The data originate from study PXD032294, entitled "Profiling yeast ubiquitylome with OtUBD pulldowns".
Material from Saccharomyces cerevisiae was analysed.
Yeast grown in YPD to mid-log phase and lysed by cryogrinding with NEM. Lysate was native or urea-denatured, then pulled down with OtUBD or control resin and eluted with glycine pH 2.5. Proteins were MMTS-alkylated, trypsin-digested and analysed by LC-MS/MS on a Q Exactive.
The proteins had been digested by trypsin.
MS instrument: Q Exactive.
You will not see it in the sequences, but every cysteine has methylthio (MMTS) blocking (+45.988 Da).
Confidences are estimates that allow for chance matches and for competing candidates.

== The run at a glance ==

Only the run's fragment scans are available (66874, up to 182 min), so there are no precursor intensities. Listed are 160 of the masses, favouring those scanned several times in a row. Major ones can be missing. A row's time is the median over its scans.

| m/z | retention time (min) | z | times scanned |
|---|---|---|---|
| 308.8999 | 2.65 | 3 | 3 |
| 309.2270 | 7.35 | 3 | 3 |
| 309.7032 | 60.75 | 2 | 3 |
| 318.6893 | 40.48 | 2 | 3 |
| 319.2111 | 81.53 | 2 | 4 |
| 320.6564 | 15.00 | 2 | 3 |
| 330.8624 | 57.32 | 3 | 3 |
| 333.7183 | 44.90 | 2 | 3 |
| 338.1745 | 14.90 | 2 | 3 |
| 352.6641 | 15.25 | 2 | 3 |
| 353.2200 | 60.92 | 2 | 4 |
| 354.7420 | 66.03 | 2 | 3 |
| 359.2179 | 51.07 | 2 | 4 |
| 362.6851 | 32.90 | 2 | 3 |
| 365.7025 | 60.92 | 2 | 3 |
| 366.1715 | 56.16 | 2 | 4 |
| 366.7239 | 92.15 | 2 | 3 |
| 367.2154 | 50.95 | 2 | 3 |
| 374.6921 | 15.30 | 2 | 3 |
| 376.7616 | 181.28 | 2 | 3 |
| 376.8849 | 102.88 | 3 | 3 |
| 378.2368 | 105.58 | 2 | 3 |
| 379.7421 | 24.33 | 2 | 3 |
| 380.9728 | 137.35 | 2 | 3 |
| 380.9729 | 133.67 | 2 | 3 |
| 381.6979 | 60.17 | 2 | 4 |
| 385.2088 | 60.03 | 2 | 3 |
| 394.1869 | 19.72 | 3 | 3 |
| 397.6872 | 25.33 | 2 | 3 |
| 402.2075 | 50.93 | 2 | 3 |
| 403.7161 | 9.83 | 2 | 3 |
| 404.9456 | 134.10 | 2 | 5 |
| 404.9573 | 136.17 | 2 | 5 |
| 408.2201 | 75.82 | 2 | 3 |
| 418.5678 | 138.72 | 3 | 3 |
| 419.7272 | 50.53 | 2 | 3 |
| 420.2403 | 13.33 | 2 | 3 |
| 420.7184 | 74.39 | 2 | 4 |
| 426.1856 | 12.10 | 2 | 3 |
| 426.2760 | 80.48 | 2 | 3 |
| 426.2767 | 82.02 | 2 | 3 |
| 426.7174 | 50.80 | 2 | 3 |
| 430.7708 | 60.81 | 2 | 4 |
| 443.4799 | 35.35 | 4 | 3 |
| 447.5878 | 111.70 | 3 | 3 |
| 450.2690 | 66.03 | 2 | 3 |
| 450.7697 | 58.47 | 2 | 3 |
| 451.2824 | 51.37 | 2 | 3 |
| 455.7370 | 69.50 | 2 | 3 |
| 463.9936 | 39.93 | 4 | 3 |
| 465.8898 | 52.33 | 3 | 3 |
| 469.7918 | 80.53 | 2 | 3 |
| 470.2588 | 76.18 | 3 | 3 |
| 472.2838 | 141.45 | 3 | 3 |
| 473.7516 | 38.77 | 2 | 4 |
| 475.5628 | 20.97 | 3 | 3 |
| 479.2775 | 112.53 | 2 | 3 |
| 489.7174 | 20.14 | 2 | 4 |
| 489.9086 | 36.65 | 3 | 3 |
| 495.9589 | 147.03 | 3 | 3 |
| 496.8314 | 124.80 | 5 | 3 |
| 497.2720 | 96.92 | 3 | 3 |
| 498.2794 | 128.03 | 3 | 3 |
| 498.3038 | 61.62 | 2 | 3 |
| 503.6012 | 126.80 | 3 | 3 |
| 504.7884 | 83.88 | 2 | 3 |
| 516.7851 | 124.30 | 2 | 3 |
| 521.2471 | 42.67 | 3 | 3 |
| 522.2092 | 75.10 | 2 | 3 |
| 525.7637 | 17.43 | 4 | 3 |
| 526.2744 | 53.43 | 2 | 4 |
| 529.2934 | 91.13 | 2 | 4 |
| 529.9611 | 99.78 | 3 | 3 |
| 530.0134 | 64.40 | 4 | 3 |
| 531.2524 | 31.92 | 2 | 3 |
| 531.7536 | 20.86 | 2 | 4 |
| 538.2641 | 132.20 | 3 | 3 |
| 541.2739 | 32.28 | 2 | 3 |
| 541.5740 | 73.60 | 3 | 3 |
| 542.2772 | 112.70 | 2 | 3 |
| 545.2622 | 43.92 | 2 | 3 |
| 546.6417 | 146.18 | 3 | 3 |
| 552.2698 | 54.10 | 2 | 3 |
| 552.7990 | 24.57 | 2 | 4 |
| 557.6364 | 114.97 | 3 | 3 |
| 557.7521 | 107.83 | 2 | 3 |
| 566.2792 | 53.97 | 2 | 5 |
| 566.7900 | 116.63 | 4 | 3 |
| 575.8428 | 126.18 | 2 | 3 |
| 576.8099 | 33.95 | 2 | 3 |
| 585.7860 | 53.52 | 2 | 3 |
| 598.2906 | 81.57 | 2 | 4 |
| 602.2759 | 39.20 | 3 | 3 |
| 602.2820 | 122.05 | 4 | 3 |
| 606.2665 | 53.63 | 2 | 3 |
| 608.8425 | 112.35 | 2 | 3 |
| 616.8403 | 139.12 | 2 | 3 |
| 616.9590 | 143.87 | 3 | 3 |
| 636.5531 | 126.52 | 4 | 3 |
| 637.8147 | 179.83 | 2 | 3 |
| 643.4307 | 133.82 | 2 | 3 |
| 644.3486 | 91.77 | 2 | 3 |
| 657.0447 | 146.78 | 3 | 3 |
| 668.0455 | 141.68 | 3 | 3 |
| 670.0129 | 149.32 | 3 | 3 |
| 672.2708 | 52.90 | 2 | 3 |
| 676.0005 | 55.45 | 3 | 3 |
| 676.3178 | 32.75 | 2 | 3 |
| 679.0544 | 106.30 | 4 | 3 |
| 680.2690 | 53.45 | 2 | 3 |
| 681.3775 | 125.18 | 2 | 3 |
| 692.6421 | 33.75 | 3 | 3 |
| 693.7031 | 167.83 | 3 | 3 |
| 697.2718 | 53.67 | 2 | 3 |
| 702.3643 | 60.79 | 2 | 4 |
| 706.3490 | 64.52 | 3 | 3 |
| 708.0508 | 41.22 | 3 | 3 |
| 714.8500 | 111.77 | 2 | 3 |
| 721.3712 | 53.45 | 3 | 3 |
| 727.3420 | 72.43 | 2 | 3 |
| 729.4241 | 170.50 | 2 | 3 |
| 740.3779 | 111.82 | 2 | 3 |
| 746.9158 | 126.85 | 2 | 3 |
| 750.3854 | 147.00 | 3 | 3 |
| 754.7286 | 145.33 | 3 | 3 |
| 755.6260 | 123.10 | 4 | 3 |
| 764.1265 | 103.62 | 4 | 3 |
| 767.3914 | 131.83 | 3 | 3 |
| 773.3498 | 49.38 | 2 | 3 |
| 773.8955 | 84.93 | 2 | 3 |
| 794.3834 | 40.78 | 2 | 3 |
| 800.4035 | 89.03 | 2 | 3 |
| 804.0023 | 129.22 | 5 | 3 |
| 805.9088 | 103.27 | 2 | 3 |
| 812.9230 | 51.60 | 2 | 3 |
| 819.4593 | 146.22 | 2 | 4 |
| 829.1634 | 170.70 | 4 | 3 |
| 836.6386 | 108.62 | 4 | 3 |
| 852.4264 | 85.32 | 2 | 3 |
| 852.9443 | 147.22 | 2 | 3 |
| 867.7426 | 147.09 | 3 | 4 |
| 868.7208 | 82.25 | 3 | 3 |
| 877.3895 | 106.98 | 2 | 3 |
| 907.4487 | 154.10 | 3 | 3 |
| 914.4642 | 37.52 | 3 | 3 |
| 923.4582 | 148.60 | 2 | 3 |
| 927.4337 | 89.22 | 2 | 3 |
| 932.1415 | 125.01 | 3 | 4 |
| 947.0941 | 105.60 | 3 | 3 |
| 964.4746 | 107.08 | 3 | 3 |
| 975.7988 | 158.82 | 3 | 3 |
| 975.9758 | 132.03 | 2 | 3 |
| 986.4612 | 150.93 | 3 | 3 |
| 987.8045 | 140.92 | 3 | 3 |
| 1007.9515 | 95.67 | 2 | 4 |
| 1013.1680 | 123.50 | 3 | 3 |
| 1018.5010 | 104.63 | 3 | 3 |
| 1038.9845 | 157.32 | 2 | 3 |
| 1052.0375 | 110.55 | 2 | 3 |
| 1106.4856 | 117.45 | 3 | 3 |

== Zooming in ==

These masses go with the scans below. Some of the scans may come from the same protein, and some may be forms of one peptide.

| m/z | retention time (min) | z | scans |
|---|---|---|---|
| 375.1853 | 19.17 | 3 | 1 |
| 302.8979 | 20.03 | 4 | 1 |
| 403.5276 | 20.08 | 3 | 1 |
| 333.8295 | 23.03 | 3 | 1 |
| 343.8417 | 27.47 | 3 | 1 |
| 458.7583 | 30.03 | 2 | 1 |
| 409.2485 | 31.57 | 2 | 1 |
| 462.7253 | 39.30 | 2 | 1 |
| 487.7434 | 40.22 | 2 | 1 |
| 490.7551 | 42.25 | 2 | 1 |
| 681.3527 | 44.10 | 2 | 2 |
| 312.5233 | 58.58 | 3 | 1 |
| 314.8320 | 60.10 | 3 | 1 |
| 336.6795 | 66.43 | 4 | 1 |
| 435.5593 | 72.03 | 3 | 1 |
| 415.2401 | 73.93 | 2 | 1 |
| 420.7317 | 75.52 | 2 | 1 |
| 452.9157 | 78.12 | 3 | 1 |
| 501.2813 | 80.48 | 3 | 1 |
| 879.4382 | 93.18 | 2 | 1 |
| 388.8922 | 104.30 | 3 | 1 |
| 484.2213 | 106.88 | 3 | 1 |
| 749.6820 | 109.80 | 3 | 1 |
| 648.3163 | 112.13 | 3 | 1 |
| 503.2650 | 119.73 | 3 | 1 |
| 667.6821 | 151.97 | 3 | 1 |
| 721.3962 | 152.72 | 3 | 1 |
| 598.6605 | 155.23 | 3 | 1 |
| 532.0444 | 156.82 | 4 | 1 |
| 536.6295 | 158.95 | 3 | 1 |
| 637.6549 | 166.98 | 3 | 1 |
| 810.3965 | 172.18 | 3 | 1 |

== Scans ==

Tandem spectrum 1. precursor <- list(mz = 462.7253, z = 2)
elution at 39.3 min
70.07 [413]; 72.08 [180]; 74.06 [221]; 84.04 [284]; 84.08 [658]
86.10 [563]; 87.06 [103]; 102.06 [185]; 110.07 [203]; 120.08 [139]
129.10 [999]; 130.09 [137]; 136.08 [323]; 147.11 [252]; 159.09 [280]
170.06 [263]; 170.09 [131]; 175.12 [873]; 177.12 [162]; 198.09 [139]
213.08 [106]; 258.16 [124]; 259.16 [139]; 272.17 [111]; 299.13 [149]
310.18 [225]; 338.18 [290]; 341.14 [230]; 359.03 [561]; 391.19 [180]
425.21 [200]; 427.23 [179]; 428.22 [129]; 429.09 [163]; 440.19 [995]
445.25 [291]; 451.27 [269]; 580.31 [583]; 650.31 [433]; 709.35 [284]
Peptide: GGTEEIYR 0.99
From: E3 ubiquitin-protein ligase DMA2 (DMA2, P53924) (or a close relative)
Explained peaks: y1 (175.12); y2 (338.18); y3 (451.27); y4 (580.31); y5 (709.35); y7-H2O(2+) (425.21); b3-H2O (198.09); a2 (87.06); T immonium (74.06); E-H2O immonium (84.04); L/I immonium (86.10); E immonium (102.06); Y immonium (136.08)

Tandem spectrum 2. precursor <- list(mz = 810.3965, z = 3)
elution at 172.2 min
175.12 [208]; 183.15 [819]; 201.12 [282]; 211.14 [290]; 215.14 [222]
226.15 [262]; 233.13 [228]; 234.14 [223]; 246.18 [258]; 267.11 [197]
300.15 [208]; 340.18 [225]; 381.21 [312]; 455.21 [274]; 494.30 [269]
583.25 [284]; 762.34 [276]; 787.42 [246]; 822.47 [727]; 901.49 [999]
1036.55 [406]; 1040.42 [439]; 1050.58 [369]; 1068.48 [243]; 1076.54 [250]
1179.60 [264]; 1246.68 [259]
Peptide: M[+15.9949]LEGTVDYDPLEDITNILFSK 0.90
From: Vacuolar protein sorting-associated protein 53 (VPS53, P47061)
Explained peaks: y2 (234.14); y3 (381.21); y4 (494.30); y7 (822.47); y9 (1050.58); y10 (1179.60); b7 (762.34); b9 (1040.42); a2 (233.13); int LEG (300.15); int PLE (340.18); int DPLE (455.21)

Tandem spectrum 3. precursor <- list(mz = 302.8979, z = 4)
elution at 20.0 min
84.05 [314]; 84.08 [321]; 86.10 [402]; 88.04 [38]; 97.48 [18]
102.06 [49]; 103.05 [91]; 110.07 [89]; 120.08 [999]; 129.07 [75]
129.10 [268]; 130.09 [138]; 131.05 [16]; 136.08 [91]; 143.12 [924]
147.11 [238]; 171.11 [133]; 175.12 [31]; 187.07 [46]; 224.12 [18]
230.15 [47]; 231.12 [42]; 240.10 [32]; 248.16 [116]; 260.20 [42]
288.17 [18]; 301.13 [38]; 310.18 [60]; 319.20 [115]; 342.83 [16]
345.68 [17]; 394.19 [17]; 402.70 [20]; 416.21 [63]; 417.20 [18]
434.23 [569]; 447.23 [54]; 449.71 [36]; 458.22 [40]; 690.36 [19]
Peptide: FEQNDKHYK 0.99
From: Heat shock protein 104 (HSP104, P31539)
Explained peaks: y1 (147.11); y2 (310.18); y3 (447.23); y3(2+) (224.12); y4(2+) (288.17); y5 (690.36); y5(2+) (345.68); y6(2+) (402.70); y1-H2O (129.10); y1-NH3 (130.09); y6-NH3(2+) (394.19); y7-NH3(2+) (458.22); E-H2O immonium (84.05); K-NH3 immonium (84.08); D immonium (88.04); E immonium (102.06); H immonium (110.07); F immonium (120.08); Y immonium (136.08)

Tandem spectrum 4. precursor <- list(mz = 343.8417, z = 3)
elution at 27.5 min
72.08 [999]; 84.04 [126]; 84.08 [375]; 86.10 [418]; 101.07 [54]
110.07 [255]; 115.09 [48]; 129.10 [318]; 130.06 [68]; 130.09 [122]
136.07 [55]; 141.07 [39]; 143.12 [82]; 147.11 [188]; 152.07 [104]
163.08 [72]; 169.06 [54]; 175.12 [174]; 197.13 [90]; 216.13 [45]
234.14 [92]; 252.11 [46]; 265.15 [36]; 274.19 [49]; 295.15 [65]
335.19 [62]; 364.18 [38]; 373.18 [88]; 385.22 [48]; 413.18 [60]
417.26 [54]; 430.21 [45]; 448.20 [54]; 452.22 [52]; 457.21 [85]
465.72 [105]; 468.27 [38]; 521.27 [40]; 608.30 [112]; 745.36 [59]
Peptide: VANHSWTSK 0.99
From: Obg-like ATPase 1 (OLA1, P38219)
Explained peaks: y1 (147.11); y2 (234.14); y3 (335.19); y4 (521.27); y5 (608.30); y6 (745.36); y6(2+) (373.18); y7(2+) (430.21); y8(2+) (465.72); y1-H2O (129.10); y1-NH3 (130.09); y2-H2O (216.13); y6-H2O(2+) (364.18); y8-NH3(2+) (457.21); a2 (143.12); int NH (252.11); V immonium (72.08); K-NH3 immonium (84.08); H immonium (110.07)

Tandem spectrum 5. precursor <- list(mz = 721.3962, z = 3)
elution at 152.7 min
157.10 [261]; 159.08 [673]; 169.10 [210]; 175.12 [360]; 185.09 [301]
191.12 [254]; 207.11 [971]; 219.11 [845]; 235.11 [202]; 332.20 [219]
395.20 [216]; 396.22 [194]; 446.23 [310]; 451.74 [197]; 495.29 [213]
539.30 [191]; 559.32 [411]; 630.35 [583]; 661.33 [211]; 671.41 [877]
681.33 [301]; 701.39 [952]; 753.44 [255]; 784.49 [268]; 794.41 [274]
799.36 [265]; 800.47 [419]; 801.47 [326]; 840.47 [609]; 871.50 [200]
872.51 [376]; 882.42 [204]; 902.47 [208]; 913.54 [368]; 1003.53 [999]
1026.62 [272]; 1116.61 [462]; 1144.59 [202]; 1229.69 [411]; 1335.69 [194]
Peptide: AYPSPEHIQLIELPLNLSK 0.90
From: E3 ubiquitin-protein ligase UBR2 (UBR2, Q07963)
Explained peaks: y6 (671.41); y7 (784.49); y8 (913.54); y9 (1026.62); y15(2+) (872.51); b2 (235.11); a2 (207.11); int PSPEHI (661.33)

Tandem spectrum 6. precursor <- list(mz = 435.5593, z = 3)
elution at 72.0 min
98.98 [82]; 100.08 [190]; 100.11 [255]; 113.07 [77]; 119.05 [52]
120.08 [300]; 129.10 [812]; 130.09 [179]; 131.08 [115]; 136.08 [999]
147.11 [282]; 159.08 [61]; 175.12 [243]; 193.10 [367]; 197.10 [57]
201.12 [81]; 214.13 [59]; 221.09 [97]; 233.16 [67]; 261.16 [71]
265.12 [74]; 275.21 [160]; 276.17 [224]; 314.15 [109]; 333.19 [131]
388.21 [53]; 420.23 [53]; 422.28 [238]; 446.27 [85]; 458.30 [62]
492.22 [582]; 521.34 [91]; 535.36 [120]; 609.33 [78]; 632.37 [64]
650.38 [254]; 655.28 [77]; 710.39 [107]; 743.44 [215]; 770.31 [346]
Peptide: GRYDYDLFKK 0.99
From: Heat shock protein 104 (HSP104, P31539)
Explained peaks: y1 (147.11); y2 (275.21); y3 (422.28); y4 (535.36); y5 (650.38); b2 (214.13); b4 (492.22); b5 (655.28); b6 (770.31); y1-H2O (129.10); y1-NH3 (130.09); y5-H2O (632.37); b2-NH3 (197.10); int LF-CO (233.16); int LF (261.16); int FK (276.17); F immonium (120.08); Y immonium (136.08)

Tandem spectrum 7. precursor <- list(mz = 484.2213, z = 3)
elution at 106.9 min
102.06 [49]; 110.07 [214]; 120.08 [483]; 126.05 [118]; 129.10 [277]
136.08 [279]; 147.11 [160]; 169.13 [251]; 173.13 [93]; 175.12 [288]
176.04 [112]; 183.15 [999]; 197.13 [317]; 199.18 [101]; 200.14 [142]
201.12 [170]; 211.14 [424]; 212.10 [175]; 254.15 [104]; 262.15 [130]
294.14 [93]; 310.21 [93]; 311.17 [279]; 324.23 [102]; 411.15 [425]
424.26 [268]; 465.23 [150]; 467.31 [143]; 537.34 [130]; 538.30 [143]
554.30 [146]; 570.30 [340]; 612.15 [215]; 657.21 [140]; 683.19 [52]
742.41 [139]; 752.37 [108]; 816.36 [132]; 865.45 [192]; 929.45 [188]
Peptide: unknown

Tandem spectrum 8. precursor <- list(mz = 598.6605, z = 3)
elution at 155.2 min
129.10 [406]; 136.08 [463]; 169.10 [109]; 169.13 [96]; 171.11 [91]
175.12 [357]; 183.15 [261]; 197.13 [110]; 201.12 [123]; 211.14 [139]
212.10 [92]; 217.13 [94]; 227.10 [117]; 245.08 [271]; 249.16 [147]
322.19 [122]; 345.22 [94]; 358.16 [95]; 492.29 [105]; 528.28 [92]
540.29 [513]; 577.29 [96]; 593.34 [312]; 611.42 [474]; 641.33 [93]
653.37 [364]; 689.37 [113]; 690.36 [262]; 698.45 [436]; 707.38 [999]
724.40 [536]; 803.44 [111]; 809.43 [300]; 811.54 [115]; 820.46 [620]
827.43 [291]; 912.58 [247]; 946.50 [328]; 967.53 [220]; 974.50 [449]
Peptide: ARPASGISSFLNTFGIR 0.99
From: E3 ubiquitin-protein ligase DMA2 (DMA2, P53924)
Explained peaks: y1 (175.12); y3 (345.22); y4 (492.29); y5 (593.34); y6 (707.38); y7 (820.46); y8 (967.53); b6 (540.29); b7 (653.37); b9 (827.43); b10 (974.50); y6-H2O (689.37); y6-NH3 (690.36); y7-NH3 (803.44); b9-H2O (809.43); a10 (946.50); int PA (169.10); int GI (171.11); int IS (201.12)

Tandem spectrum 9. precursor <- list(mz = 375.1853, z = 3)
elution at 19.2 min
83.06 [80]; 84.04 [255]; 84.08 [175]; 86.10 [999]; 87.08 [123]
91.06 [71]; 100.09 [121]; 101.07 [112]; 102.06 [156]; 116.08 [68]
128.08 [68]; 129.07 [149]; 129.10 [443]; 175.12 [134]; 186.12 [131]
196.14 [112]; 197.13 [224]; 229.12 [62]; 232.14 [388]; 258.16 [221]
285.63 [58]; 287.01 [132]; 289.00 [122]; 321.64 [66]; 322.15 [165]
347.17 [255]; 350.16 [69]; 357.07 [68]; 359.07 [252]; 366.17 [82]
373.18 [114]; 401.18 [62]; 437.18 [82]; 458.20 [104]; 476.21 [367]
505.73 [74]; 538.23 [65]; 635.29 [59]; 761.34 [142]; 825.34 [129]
Peptide: IGKGETTDM[+15.9949]R 0.99
From: Transcription initiation factor IIB (SUA7, P29055)
Explained peaks: y1 (175.12); y2 (322.15); y3 (437.18); y4 (538.23); y7 (825.34); y9(2+) (505.73); y2-CH4SO (258.16); y3-CH4SO (373.18); y7-CH4SO (761.34); E-H2O immonium (84.04); K-NH3 immonium (84.08); L/I immonium (86.10); E immonium (102.06)

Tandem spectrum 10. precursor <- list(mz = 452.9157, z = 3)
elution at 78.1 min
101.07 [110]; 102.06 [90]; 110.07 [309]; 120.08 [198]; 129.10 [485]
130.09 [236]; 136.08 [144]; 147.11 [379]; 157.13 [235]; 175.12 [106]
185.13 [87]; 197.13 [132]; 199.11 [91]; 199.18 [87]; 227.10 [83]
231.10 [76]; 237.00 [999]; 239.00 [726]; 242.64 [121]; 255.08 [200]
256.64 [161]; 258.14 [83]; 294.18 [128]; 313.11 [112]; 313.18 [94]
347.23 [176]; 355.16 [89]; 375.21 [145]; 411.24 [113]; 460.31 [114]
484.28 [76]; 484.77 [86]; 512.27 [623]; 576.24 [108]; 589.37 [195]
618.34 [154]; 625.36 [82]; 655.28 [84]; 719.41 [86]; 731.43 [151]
Peptide: IPEQYHPVVFK 0.90
From: E3 ubiquitin-protein ligase DMA2 (DMA2, P53924)
Explained peaks: y1 (147.11); y2 (294.18); y3(2+) (197.13); y5 (589.37); y1-H2O (129.10); y1-NH3 (130.09); int PEQ (355.16); int PEQYH (655.28); Q immonium (101.07); E immonium (102.06); H immonium (110.07); F immonium (120.08); Y immonium (136.08)
Further peaks fit a co-eluting peptide: RFAHILTELQK (3+, m/z 452.60): b3 (375.21); b4 (512.27); y5 (618.34); b5 (625.36); y6 (731.43)

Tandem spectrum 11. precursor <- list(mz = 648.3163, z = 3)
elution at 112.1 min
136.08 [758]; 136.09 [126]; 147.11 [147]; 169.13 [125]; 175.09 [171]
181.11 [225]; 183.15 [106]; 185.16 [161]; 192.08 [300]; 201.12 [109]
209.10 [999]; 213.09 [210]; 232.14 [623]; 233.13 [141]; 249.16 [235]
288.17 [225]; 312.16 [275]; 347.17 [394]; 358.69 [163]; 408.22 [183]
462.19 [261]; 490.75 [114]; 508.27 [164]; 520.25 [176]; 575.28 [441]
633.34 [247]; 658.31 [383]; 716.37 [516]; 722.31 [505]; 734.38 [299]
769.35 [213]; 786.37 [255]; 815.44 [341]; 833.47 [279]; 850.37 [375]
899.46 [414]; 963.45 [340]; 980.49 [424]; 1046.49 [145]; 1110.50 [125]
Peptide: AHPDVLTVM[+15.9949]LQM[+15.9949]LDDGR 0.99
From: Heat shock protein 104 (HSP104, P31539)
Explained peaks: y2 (232.14); y3 (347.17); y4 (462.19); y5 (575.28); y6 (722.31); y7 (850.37); y8 (963.45); b2 (209.10); b5 (520.25); b6 (633.34); b7 (734.38); b9 (980.49); b9(2+) (490.75); y6-CH4SO (658.31); y7-CH4SO (786.37); y8-CH4SO (899.46); y9-CH4SO (1046.49); b7-H2O (716.37); b7-H2O(2+) (358.69); b8-H2O (815.44); b8-H2O(2+) (408.22); a2 (181.11); int TV (201.12); int PD (213.09); int PDV (312.16)

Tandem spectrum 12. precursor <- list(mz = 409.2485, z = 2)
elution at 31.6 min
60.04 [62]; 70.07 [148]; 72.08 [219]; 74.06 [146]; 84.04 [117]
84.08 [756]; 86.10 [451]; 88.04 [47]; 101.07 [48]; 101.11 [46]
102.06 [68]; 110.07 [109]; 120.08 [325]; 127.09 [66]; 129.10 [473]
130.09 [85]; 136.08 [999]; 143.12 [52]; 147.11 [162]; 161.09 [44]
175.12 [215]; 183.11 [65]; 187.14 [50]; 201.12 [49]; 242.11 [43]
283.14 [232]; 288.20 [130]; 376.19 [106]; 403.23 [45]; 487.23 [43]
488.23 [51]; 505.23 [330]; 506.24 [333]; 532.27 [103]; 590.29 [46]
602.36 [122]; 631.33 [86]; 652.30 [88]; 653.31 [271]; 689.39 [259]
Peptide: KSSLLNR 0.95
From: GDP-Man:Man(3)GlcNAc(2)-PP-Dol alpha-1,2-mannosyltransferase (ALG11, P53954)
Explained peaks: y1 (175.12); y5 (602.36); y6 (689.39); a1 (101.11); S immonium (60.04); K-NH3 immonium (84.08); L/I immonium (86.10)

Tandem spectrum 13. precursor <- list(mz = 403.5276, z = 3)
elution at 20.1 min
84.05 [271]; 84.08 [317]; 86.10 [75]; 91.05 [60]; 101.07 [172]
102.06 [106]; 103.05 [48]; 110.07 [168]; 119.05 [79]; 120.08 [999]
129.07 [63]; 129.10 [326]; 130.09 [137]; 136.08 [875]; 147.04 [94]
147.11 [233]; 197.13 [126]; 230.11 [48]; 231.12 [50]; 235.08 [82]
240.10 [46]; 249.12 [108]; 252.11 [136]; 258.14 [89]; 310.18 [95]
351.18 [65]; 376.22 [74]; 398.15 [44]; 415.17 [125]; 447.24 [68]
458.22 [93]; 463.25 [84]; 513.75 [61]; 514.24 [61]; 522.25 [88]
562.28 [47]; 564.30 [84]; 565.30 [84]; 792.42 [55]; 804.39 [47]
Same neutral mass as scan 3, at another charge and at about the same time. Recurring here: that scan's y1, y2 and y3.
Peptide: FEQNDKHYK 0.99
From: Heat shock protein 104 (HSP104, P31539)
Explained peaks: y1 (147.11); y2 (310.18); y3 (447.24); y6 (804.39); y1-H2O (129.10); y1-NH3 (130.09); y7-NH3(2+) (458.22); y8-H2O(2+) (522.25); a2 (249.12); E-H2O immonium (84.05); K-NH3 immonium (84.08); Q immonium (101.07); E immonium (102.06); H immonium (110.07); F immonium (120.08); Y immonium (136.08)
Further peaks fit a co-eluting peptide: YNHVQTSTQK (3+, m/z 402.54): y3 (376.22); b3 (415.17); y4 (463.25); b4 (514.24); y5 (564.30)

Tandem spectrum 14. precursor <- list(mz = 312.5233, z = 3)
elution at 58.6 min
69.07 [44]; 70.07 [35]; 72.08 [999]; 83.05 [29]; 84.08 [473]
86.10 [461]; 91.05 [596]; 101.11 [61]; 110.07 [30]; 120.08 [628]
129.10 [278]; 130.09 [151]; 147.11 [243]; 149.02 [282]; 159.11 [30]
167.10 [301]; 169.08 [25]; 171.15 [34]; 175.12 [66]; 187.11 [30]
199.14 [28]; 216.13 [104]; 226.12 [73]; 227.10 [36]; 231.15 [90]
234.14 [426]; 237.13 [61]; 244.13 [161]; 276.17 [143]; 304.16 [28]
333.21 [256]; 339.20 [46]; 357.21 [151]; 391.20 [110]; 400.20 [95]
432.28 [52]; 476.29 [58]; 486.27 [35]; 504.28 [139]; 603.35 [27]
Peptide: KDIFVVSK 0.99
From: NADPH-dependent aldose reductase GRE3 (GRE3, P38715)
Explained peaks: y1 (147.11); y2 (234.14); y3 (333.21); y4 (432.28); b2 (244.13); b3 (357.21); b4 (504.28); b5 (603.35); y1-H2O (129.10); y1-NH3 (130.09); b2-H2O (226.12); b2-NH3 (227.10); b3-H2O (339.20); b4-H2O (486.27); a1 (101.11); a2 (216.13); a4 (476.29); int VS-CO (159.11); int VV-CO (171.15); int VS (187.11); int VV (199.14); V immonium (72.08); K-NH3 immonium (84.08); L/I immonium (86.10); F immonium (120.08)

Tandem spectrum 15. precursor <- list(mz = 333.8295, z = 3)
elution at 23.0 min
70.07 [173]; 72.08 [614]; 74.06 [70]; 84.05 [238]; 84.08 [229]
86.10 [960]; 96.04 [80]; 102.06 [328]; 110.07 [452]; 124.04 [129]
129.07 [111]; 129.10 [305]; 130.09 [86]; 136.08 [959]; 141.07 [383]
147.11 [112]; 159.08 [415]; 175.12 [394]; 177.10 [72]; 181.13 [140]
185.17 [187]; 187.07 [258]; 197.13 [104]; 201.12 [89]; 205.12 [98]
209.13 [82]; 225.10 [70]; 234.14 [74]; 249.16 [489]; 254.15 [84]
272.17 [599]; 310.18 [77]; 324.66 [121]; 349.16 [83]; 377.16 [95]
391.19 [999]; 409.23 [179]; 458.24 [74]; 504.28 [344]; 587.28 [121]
Peptide: no peptide assigned

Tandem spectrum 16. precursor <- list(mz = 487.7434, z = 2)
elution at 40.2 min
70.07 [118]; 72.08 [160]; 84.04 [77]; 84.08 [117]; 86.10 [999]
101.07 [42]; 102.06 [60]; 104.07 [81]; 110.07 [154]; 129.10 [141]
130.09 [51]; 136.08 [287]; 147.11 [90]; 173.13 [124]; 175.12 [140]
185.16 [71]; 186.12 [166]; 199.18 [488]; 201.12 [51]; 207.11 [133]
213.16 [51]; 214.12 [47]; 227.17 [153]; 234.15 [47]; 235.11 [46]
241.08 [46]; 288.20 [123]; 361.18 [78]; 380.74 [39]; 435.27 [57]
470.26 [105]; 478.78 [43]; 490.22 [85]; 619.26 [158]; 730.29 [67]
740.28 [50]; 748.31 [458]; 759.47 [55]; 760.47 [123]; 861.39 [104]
Peptide: LLEEEERG 0.99
From: GDP-Man:Man(3)GlcNAc(2)-PP-Dol alpha-1,2-mannosyltransferase (ALG11, P53954)
Explained peaks: y3 (361.18); y4 (490.22); y5 (619.26); y6 (748.31); y7 (861.39); b2 (227.17); y6-H2O (730.29); a2 (199.18); E-H2O immonium (84.04); L/I immonium (86.10); E immonium (102.06)

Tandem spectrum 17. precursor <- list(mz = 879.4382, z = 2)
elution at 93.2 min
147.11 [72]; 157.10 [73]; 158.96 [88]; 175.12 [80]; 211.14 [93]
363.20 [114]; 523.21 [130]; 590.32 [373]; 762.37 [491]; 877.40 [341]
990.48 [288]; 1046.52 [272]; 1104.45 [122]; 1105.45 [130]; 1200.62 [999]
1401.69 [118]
Peptide: VGEASNPLLDGN[+0.9840]NLSTR 0.85; or VGEASNPLLDGNN[+0.9840]LSTR 0.10
Positional isomers that this scan does not fully resolve.
From: Transcription initiation factor IIB (SUA7, P29055)
Explained peaks for the leading candidate: y1 (175.12); y3 (363.20); y5 (590.32); y7 (762.37); y8 (877.40); y9 (990.48); y11 (1200.62); y13 (1401.69); b2 (157.10); int PL (211.14)

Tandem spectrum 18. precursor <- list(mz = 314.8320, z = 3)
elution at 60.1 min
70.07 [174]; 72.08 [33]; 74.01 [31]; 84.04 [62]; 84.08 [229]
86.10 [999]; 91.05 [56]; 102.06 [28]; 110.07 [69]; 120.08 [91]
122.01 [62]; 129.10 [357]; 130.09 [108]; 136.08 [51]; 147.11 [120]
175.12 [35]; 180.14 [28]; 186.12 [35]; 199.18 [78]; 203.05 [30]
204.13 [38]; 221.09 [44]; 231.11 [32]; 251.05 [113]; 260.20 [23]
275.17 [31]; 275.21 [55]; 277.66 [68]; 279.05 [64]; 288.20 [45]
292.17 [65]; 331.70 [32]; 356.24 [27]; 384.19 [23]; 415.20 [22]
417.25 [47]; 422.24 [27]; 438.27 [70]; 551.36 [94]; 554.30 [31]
Peptide: LCEIYKK 0.99
From: Obg-like ATPase 1 (OLA1, P38219)
Explained peaks: y1 (147.11); y2 (275.21); y3 (438.27); y4 (551.36); y6(2+) (415.20); y1-H2O (129.10); y1-NH3 (130.09); y5-H2O(2+) (331.70); int CE-CO (251.05); int CE (279.05); int YK (292.17); E-H2O immonium (84.04); K-NH3 immonium (84.08); L/I immonium (86.10); E immonium (102.06); Y immonium (136.08)

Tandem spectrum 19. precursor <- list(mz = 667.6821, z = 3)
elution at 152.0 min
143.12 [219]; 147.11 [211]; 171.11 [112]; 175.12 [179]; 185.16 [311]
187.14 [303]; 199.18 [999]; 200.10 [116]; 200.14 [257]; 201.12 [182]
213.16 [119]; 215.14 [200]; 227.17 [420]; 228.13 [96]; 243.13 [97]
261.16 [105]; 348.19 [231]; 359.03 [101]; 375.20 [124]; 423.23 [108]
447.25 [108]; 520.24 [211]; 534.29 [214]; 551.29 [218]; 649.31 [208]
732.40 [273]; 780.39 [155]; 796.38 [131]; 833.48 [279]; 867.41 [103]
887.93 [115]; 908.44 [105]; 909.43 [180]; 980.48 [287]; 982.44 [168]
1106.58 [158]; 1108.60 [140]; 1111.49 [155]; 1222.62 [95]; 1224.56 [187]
Peptide: LITIAHQIEDAFDSVSNK 0.99
From: Regulatory protein SWI4 (SWI4, P25302)
Explained peaks: y1 (147.11); y2 (261.16); y3 (348.19); y4 (447.25); y5 (534.29); y6 (649.31); y7 (796.38); y8 (867.41); y9 (982.44); y10 (1111.49); y11 (1224.56); y16(2+) (887.93); b2 (227.17); a2 (199.18); int IT-CO (187.14); int IT (215.14); int IE (243.13); int TIAH (423.23)

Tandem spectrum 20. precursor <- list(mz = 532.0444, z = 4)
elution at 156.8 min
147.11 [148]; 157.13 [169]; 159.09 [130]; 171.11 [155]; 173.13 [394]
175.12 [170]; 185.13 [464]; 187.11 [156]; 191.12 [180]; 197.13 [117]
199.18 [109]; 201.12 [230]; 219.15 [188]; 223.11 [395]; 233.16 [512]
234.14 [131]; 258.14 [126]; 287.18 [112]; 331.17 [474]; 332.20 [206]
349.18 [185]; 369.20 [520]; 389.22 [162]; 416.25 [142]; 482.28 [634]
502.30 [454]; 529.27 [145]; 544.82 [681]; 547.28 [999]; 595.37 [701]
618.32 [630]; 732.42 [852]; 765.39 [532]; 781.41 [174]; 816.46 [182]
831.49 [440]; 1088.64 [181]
Peptide: IAFIGIGDSYSGIVHLLGHR 0.99
From: Histone deacetylase HDA1 (HDA1, P53973)
Explained peaks: y1 (175.12); y3 (369.20); y4 (482.28); y5 (595.37); y6 (732.42); y7 (831.49); y7(2+) (416.25); y10 (1088.64); y10(2+) (544.82); b2 (185.13); b3 (332.20); b5 (502.30); a2 (157.13); int IG (171.11); int SGI (258.14); int AFIG (389.22)

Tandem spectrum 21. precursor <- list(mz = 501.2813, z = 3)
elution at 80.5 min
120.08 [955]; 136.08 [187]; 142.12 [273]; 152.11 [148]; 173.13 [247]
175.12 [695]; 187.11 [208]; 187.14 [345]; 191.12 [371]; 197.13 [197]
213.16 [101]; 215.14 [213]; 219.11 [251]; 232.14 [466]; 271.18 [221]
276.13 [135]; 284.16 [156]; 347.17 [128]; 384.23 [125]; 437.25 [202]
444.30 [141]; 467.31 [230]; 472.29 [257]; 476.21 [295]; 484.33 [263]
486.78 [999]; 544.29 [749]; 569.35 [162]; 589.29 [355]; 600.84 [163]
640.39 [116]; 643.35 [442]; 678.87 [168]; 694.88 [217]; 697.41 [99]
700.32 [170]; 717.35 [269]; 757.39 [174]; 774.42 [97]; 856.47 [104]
Peptide: LSSVNPAYVVPSLR 0.25
From: Serine/threonine-protein kinase TOR2 (TOR2, P32600), if the peptide is right
Explained peaks: y1 (175.12); y4 (472.29); y13(2+) (694.88); y2-NH3 (271.18); a2 (173.13); Y immonium (136.08)

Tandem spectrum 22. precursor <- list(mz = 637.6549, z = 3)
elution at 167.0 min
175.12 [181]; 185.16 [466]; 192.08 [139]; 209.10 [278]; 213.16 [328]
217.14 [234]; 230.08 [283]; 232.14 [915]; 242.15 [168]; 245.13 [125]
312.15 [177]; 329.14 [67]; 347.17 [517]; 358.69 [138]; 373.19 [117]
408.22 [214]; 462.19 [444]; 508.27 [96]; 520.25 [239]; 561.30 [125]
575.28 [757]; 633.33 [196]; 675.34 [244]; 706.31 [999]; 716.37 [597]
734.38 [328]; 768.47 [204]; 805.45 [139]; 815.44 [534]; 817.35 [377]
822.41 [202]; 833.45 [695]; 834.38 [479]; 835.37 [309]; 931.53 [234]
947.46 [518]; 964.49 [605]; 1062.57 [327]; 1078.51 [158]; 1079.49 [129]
Against scan 11, this peptide measures about 31.98 Da lighter. The peaks in common include scan 11's b2, b5, b6, b7, y2, y3, y4 and y5.
Peptide: AHPDVLTVMLQMLDDGR 0.99
From: Heat shock protein 104 (HSP104, P31539)
Explained peaks: y1 (175.12); y2 (232.14); y3 (347.17); y4 (462.19); y5 (575.28); y6 (706.31); y7 (834.38); y8 (947.46); y9 (1078.51); b2 (209.10); b5 (520.25); b6 (633.33); b7 (734.38); b8 (833.45); b9 (964.49); y7-NH3 (817.35); b7-H2O (716.37); b7-H2O(2+) (358.69); b8-H2O (815.44); b8-H2O(2+) (408.22); a8 (805.45); int VL-CO (185.16); int VL (213.16); int ML-CO (217.14); int LQ (242.15); int ML (245.13); int PDV (312.15); int MLQ (373.19)
Further peaks fit a co-eluting peptide: DNVLEDAFNAFNSIGER (3+, m/z 637.63): b2 (230.08); b3 (329.14); y5 (561.30); y6 (675.34); y7 (822.41)

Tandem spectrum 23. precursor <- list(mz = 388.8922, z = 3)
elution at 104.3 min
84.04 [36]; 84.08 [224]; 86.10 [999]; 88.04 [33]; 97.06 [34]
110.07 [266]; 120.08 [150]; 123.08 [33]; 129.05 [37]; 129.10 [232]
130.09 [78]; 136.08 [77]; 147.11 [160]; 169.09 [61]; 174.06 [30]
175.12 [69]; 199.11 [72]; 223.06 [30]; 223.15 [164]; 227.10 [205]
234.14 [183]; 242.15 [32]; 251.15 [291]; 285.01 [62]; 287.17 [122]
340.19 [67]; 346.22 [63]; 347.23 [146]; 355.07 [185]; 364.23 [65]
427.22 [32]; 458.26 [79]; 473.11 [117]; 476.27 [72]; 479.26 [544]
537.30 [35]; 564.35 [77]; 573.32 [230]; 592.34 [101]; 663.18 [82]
Peptide: HLLDLPEISK 0.99
From: Proteasome chaperone 1 (PBA1, Q05778)
Explained peaks: y1 (147.11); y2 (234.14); y3 (347.23); y4 (476.27); y5 (573.32); y5(2+) (287.17); b2 (251.15); b3 (364.23); b4 (479.26); b5 (592.34); y1-H2O (129.10); y1-NH3 (130.09); y4-H2O (458.26); b3-H2O (346.22); a2 (223.15); a5 (564.35); int PE-CO (199.11); int PE (227.10); int LPE (340.19); int PEIS (427.22); E-H2O immonium (84.04); K-NH3 immonium (84.08); L/I immonium (86.10); D immonium (88.04); H immonium (110.07)

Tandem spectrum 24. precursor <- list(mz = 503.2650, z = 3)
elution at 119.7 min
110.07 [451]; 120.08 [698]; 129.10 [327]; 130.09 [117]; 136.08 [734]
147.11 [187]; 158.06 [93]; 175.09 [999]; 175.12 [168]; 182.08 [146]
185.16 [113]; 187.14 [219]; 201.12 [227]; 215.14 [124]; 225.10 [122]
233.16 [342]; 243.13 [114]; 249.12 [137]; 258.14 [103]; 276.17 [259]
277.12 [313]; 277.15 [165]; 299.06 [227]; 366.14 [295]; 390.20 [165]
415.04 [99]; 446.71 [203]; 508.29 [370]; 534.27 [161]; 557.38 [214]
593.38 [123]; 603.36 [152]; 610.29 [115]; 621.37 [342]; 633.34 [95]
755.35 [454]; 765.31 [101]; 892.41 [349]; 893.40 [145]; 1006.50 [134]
Peptide: IFELIHGFTSSEK 0.85
From: Serine/threonine-protein kinase TOR2 (TOR2, P32600)
Explained peaks: y1 (147.11); y7 (755.35); y8 (892.41); y8(2+) (446.71); b3 (390.20); y1-H2O (129.10); y1-NH3 (130.09); y2-H2O (258.14); a2 (233.16); H immonium (110.07); F immonium (120.08)

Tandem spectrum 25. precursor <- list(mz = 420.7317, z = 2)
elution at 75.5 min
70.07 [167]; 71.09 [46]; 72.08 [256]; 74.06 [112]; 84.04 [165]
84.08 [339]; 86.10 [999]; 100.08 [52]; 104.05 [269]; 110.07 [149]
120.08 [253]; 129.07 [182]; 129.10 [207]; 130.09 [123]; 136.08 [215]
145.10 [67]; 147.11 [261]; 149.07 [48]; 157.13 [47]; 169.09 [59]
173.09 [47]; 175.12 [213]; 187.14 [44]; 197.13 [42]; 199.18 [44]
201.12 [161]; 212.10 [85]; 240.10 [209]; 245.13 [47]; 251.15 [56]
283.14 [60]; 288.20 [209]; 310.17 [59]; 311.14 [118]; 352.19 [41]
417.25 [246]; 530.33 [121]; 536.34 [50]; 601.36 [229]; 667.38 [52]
Peptide: [-17.0265]-QQALELR 0.99
From: Heat shock protein 104 (HSP104, P31539)
Explained peaks: y1 (175.12); y2 (288.20); y3 (417.25); y4 (530.33); y5 (601.36); b2 (240.10); b3 (311.14); a1 (84.04); a2 (212.10); a3 (283.14); L/I immonium (86.10)

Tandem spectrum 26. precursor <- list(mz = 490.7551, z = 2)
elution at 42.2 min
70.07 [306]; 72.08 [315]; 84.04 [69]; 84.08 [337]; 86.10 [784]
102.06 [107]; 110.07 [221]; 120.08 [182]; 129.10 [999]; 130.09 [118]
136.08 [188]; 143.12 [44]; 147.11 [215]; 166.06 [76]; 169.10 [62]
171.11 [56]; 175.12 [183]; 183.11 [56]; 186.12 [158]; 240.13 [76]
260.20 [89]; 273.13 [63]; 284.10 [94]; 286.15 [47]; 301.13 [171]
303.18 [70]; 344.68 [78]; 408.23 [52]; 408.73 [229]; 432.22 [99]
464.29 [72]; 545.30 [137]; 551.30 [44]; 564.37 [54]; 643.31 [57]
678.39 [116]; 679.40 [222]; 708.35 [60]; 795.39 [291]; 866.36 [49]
Peptide: GKSEDGFLK 0.99
From: Transcription initiation factor IIB (SUA7, P29055)
Explained peaks: y1 (147.11); y2 (260.20); y4 (464.29); y6 (708.35); y7 (795.39); b2 (186.12); y1-H2O (129.10); y1-NH3 (130.09); b2-NH3 (169.10); E-H2O immonium (84.04); K-NH3 immonium (84.08); L/I immonium (86.10); E immonium (102.06); F immonium (120.08)

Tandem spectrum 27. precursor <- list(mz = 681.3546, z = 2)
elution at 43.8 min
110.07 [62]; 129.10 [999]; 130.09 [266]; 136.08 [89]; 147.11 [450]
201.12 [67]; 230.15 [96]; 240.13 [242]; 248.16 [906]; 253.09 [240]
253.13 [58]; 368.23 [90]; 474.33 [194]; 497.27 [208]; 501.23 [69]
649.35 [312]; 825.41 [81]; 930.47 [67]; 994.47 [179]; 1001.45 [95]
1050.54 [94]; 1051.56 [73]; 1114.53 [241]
Peptide: [-17.0265]-QKKEEM[+15.9949]DLITK 0.99
From: Obg-like ATPase 1 (OLA1, P38219)
Explained peaks: y1 (147.11); y2 (248.16); y4 (474.33); y8 (994.47); b2 (240.13); b3 (368.23); b4 (497.27); b8 (1001.45); b8(2+) (501.23); b9 (1114.53); y1-H2O (129.10); y1-NH3 (130.09); y2-H2O (230.15); b9-CH4SO (1050.54); p-CH4SO(2+) (649.35)

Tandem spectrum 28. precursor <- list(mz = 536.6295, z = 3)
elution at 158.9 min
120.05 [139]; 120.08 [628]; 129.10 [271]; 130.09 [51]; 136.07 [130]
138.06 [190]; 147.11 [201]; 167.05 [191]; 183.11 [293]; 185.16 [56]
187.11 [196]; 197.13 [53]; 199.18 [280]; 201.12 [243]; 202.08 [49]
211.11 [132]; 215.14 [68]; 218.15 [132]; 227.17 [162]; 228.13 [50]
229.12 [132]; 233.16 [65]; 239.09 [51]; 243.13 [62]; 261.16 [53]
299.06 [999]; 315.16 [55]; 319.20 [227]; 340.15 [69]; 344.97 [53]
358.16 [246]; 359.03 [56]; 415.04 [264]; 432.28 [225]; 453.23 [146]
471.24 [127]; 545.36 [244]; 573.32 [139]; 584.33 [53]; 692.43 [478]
Peptide: EVEIINSMFLLTAK 0.99
From: Obg-like ATPase 1 (OLA1, P38219)
Explained peaks: y1 (147.11); y2 (218.15); y3 (319.20); y4 (432.28); y5 (545.36); y6 (692.43); b2 (229.12); b3 (358.16); b4 (471.24); b5 (584.33); y1-H2O (129.10); y1-NH3 (130.09); b2-H2O (211.11); b3-H2O (340.15); b4-H2O (453.23); a2 (201.12); int LT-H2O (197.13); int II-CO (199.18); int NS (202.08); int LT (215.14); int II (227.17); int IN (228.13); int FL-CO (233.16); int EI (243.13); int FL (261.16); int INS (315.16); F immonium (120.08)

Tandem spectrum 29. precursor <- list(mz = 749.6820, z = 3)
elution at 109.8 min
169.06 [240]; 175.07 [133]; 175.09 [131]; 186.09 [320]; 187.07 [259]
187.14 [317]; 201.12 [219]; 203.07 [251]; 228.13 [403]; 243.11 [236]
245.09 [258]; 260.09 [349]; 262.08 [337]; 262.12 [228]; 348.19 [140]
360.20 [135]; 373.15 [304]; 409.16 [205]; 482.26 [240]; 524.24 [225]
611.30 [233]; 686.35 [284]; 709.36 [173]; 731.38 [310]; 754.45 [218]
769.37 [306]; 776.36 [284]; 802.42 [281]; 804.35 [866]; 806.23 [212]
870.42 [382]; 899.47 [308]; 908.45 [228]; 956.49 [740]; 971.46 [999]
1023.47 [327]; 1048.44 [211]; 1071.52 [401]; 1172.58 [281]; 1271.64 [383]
Peptide: FCSHLGLPM[+15.9949]QVTTSAEYTAK isolated at M+1 0.90
From: Transcription initiation factor IIB (SUA7, P29055)
Explained peaks: y4 (482.26); y5 (611.30); y7 (769.37); y8 (870.42); y9 (971.46); b7 (804.35); b9 (1048.44); y2-NH3 (201.12); a7 (776.36); int PM[+15.9949]Q (373.15)

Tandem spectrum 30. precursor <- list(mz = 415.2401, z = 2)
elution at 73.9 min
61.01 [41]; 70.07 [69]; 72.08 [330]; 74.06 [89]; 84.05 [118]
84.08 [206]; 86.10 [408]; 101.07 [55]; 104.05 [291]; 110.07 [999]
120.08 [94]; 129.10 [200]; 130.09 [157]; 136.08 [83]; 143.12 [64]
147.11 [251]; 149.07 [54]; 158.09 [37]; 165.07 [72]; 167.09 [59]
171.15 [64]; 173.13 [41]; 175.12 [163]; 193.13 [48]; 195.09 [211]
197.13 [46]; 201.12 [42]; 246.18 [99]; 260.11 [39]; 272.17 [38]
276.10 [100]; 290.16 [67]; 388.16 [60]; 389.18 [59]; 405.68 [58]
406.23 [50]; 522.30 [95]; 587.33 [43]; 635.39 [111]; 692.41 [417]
Peptide: HGLALYR 0.35; or HGLFSIR 0.30
Another sequence also explains some of the peaks.
Explained peaks for the leading candidate: y1 (175.12); y4 (522.30); y5 (635.39); y6 (692.41); b2 (195.09); y1-NH3 (158.09); b3-H2O (290.16); a2 (167.09); p-H2O(2+) (406.23); L/I immonium (86.10); H immonium (110.07); Y immonium (136.08)

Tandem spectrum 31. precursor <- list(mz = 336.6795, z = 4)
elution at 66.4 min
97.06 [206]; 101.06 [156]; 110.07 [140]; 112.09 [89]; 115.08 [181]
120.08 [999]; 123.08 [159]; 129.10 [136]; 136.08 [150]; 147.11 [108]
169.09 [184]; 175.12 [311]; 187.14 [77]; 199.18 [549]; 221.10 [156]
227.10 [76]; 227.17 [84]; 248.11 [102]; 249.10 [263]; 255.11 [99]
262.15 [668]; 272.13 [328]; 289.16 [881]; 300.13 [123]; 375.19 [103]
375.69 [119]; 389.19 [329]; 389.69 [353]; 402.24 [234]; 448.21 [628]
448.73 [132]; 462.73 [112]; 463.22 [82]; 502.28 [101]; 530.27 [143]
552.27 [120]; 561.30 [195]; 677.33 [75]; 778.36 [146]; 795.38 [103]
Peptide: QHFRPEFLNR 0.90
From: Heat shock protein 104 (HSP104, P31539)
Explained peaks: y1 (175.12); y2 (289.16); y3 (402.24); b6 (795.38); y2-NH3 (272.13); b2-H2O (248.11); b2-NH3 (249.10); b4-NH3 (552.27); b6-NH3 (778.36); b6-H2O(2+) (389.19); b6-NH3(2+) (389.69); b7-H2O(2+) (462.73); b7-NH3(2+) (463.22); int PE (227.10); int FRPE (530.27); H immonium (110.07); R-NH3 immonium (112.09); F immonium (120.08)

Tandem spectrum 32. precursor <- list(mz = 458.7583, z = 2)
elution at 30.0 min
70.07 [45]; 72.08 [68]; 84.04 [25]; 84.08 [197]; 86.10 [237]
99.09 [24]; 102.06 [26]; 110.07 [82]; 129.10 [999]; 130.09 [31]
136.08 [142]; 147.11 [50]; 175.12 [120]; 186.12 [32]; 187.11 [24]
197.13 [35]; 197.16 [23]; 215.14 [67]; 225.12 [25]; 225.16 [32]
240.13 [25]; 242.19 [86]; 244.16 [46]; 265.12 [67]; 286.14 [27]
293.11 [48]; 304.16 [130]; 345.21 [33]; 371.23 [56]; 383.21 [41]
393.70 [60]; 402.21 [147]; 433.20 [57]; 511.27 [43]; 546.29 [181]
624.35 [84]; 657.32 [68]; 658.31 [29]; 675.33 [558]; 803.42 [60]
Peptide: LKEIEER 0.99
From: Heat shock protein 104 (HSP104, P31539)
Explained peaks: y1 (175.12); y2 (304.16); y3 (433.20); y4 (546.29); y5 (675.33); y6 (803.42); y6(2+) (402.21); b2 (242.19); b3 (371.23); y5-H2O (657.32); y6-NH3(2+) (393.70); b2-NH3 (225.16); E-H2O immonium (84.04); K-NH3 immonium (84.08); L/I immonium (86.10); E immonium (102.06)

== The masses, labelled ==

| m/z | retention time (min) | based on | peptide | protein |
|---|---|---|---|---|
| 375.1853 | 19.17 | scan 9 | IGKGETTDM[+15.9949]R | SUA7 |
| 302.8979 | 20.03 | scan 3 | FEQNDKHYK | HSP104 |
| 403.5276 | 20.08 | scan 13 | FEQNDKHYK | HSP104 |
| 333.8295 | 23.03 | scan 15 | unknown | - |
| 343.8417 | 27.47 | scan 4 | VANHSWTSK | OLA1 |
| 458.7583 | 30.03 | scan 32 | LKEIEER | HSP104 |
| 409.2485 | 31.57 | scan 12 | KSSLLNR | ALG11 |
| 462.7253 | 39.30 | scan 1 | GGTEEIYR | DMA2 (or a close relative) |
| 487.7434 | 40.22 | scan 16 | LLEEEERG | ALG11 |
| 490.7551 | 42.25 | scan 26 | GKSEDGFLK | SUA7 |
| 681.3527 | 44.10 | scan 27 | [-17.0265]-QKKEEM[+15.9949]DLITK | OLA1 |
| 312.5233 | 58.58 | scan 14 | KDIFVVSK | GRE3 |
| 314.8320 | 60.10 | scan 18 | LCEIYKK | OLA1 |
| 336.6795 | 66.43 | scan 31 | QHFRPEFLNR | HSP104 |
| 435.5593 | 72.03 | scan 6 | GRYDYDLFKK | HSP104 |
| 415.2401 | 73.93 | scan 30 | HGLALYR (only a guess) | - |
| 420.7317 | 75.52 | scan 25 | [-17.0265]-QQALELR | HSP104 |
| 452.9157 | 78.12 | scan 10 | IPEQYHPVVFK | DMA2 |
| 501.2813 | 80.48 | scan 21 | LSSVNPAYVVPSLR (only a guess) | TOR2, if the peptide is right |
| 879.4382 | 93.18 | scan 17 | VGEASNPLLDGN[+0.9840]NLSTR (site uncertain) | SUA7 |
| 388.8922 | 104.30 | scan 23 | HLLDLPEISK | PBA1 |
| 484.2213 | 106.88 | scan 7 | unknown | - |
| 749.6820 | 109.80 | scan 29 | FCSHLGLPM[+15.9949]QVTTSAEYTAK isolated at M+1 | SUA7 |
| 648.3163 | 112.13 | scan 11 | AHPDVLTVM[+15.9949]LQM[+15.9949]LDDGR | HSP104 |
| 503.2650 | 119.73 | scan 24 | IFELIHGFTSSEK | TOR2 |
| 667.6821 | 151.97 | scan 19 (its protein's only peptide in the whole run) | LITIAHQIEDAFDSVSNK | SWI4 (rests on one peptide) |
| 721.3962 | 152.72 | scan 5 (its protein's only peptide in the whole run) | AYPSPEHIQLIELPLNLSK | UBR2 (rests on one peptide) |
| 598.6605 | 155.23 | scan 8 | ARPASGISSFLNTFGIR | DMA2 |
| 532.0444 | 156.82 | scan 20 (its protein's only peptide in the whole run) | IAFIGIGDSYSGIVHLLGHR | HDA1 (rests on one peptide) |
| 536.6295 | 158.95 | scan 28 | EVEIINSMFLLTAK | OLA1 |
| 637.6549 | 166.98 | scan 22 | AHPDVLTVMLQMLDDGR | HSP104 |
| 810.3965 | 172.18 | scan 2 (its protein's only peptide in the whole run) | M[+15.9949]LEGTVDYDPLEDITNILFSK | VPS53 (rests on one peptide) |

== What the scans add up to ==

- Scans 1, 8 and 10: 3 peptides of E3 ubiquitin-protein ligase DMA2 (DMA2, P53924). These scans cover residues 52-68, 311-321 and 384-391 of its 522 residues. 1 of the peptides could also come from a close relative.
- Scans 3, 6, 11, 13, 22, 25, 31 and 32: 6 peptides of Heat shock protein 104 (HSP104, P31539). These scans cover residues 58-67, 142-148, 691-707, 756-765 and 788-803 of its 908 residues.
- Scans 4, 18, 27 and 28: 4 peptides of Obg-like ATPase 1 (OLA1, P38219). These scans cover residues 73-79, 182-192 and 203-225 of its 394 residues.
- Scans 9, 17, 26 and 29: 4 peptides of Transcription initiation factor IIB (SUA7, P29055). These scans cover residues 79-105, 216-224 and 242-261 of its 345 residues.
- Scans 12 and 16: 2 peptides of GDP-Man:Man(3)GlcNAc(2)-PP-Dol alpha-1,2-mannosyltransferase (ALG11, P53954). These scans cover residues 55-61 and 541-548 of its 548 residues.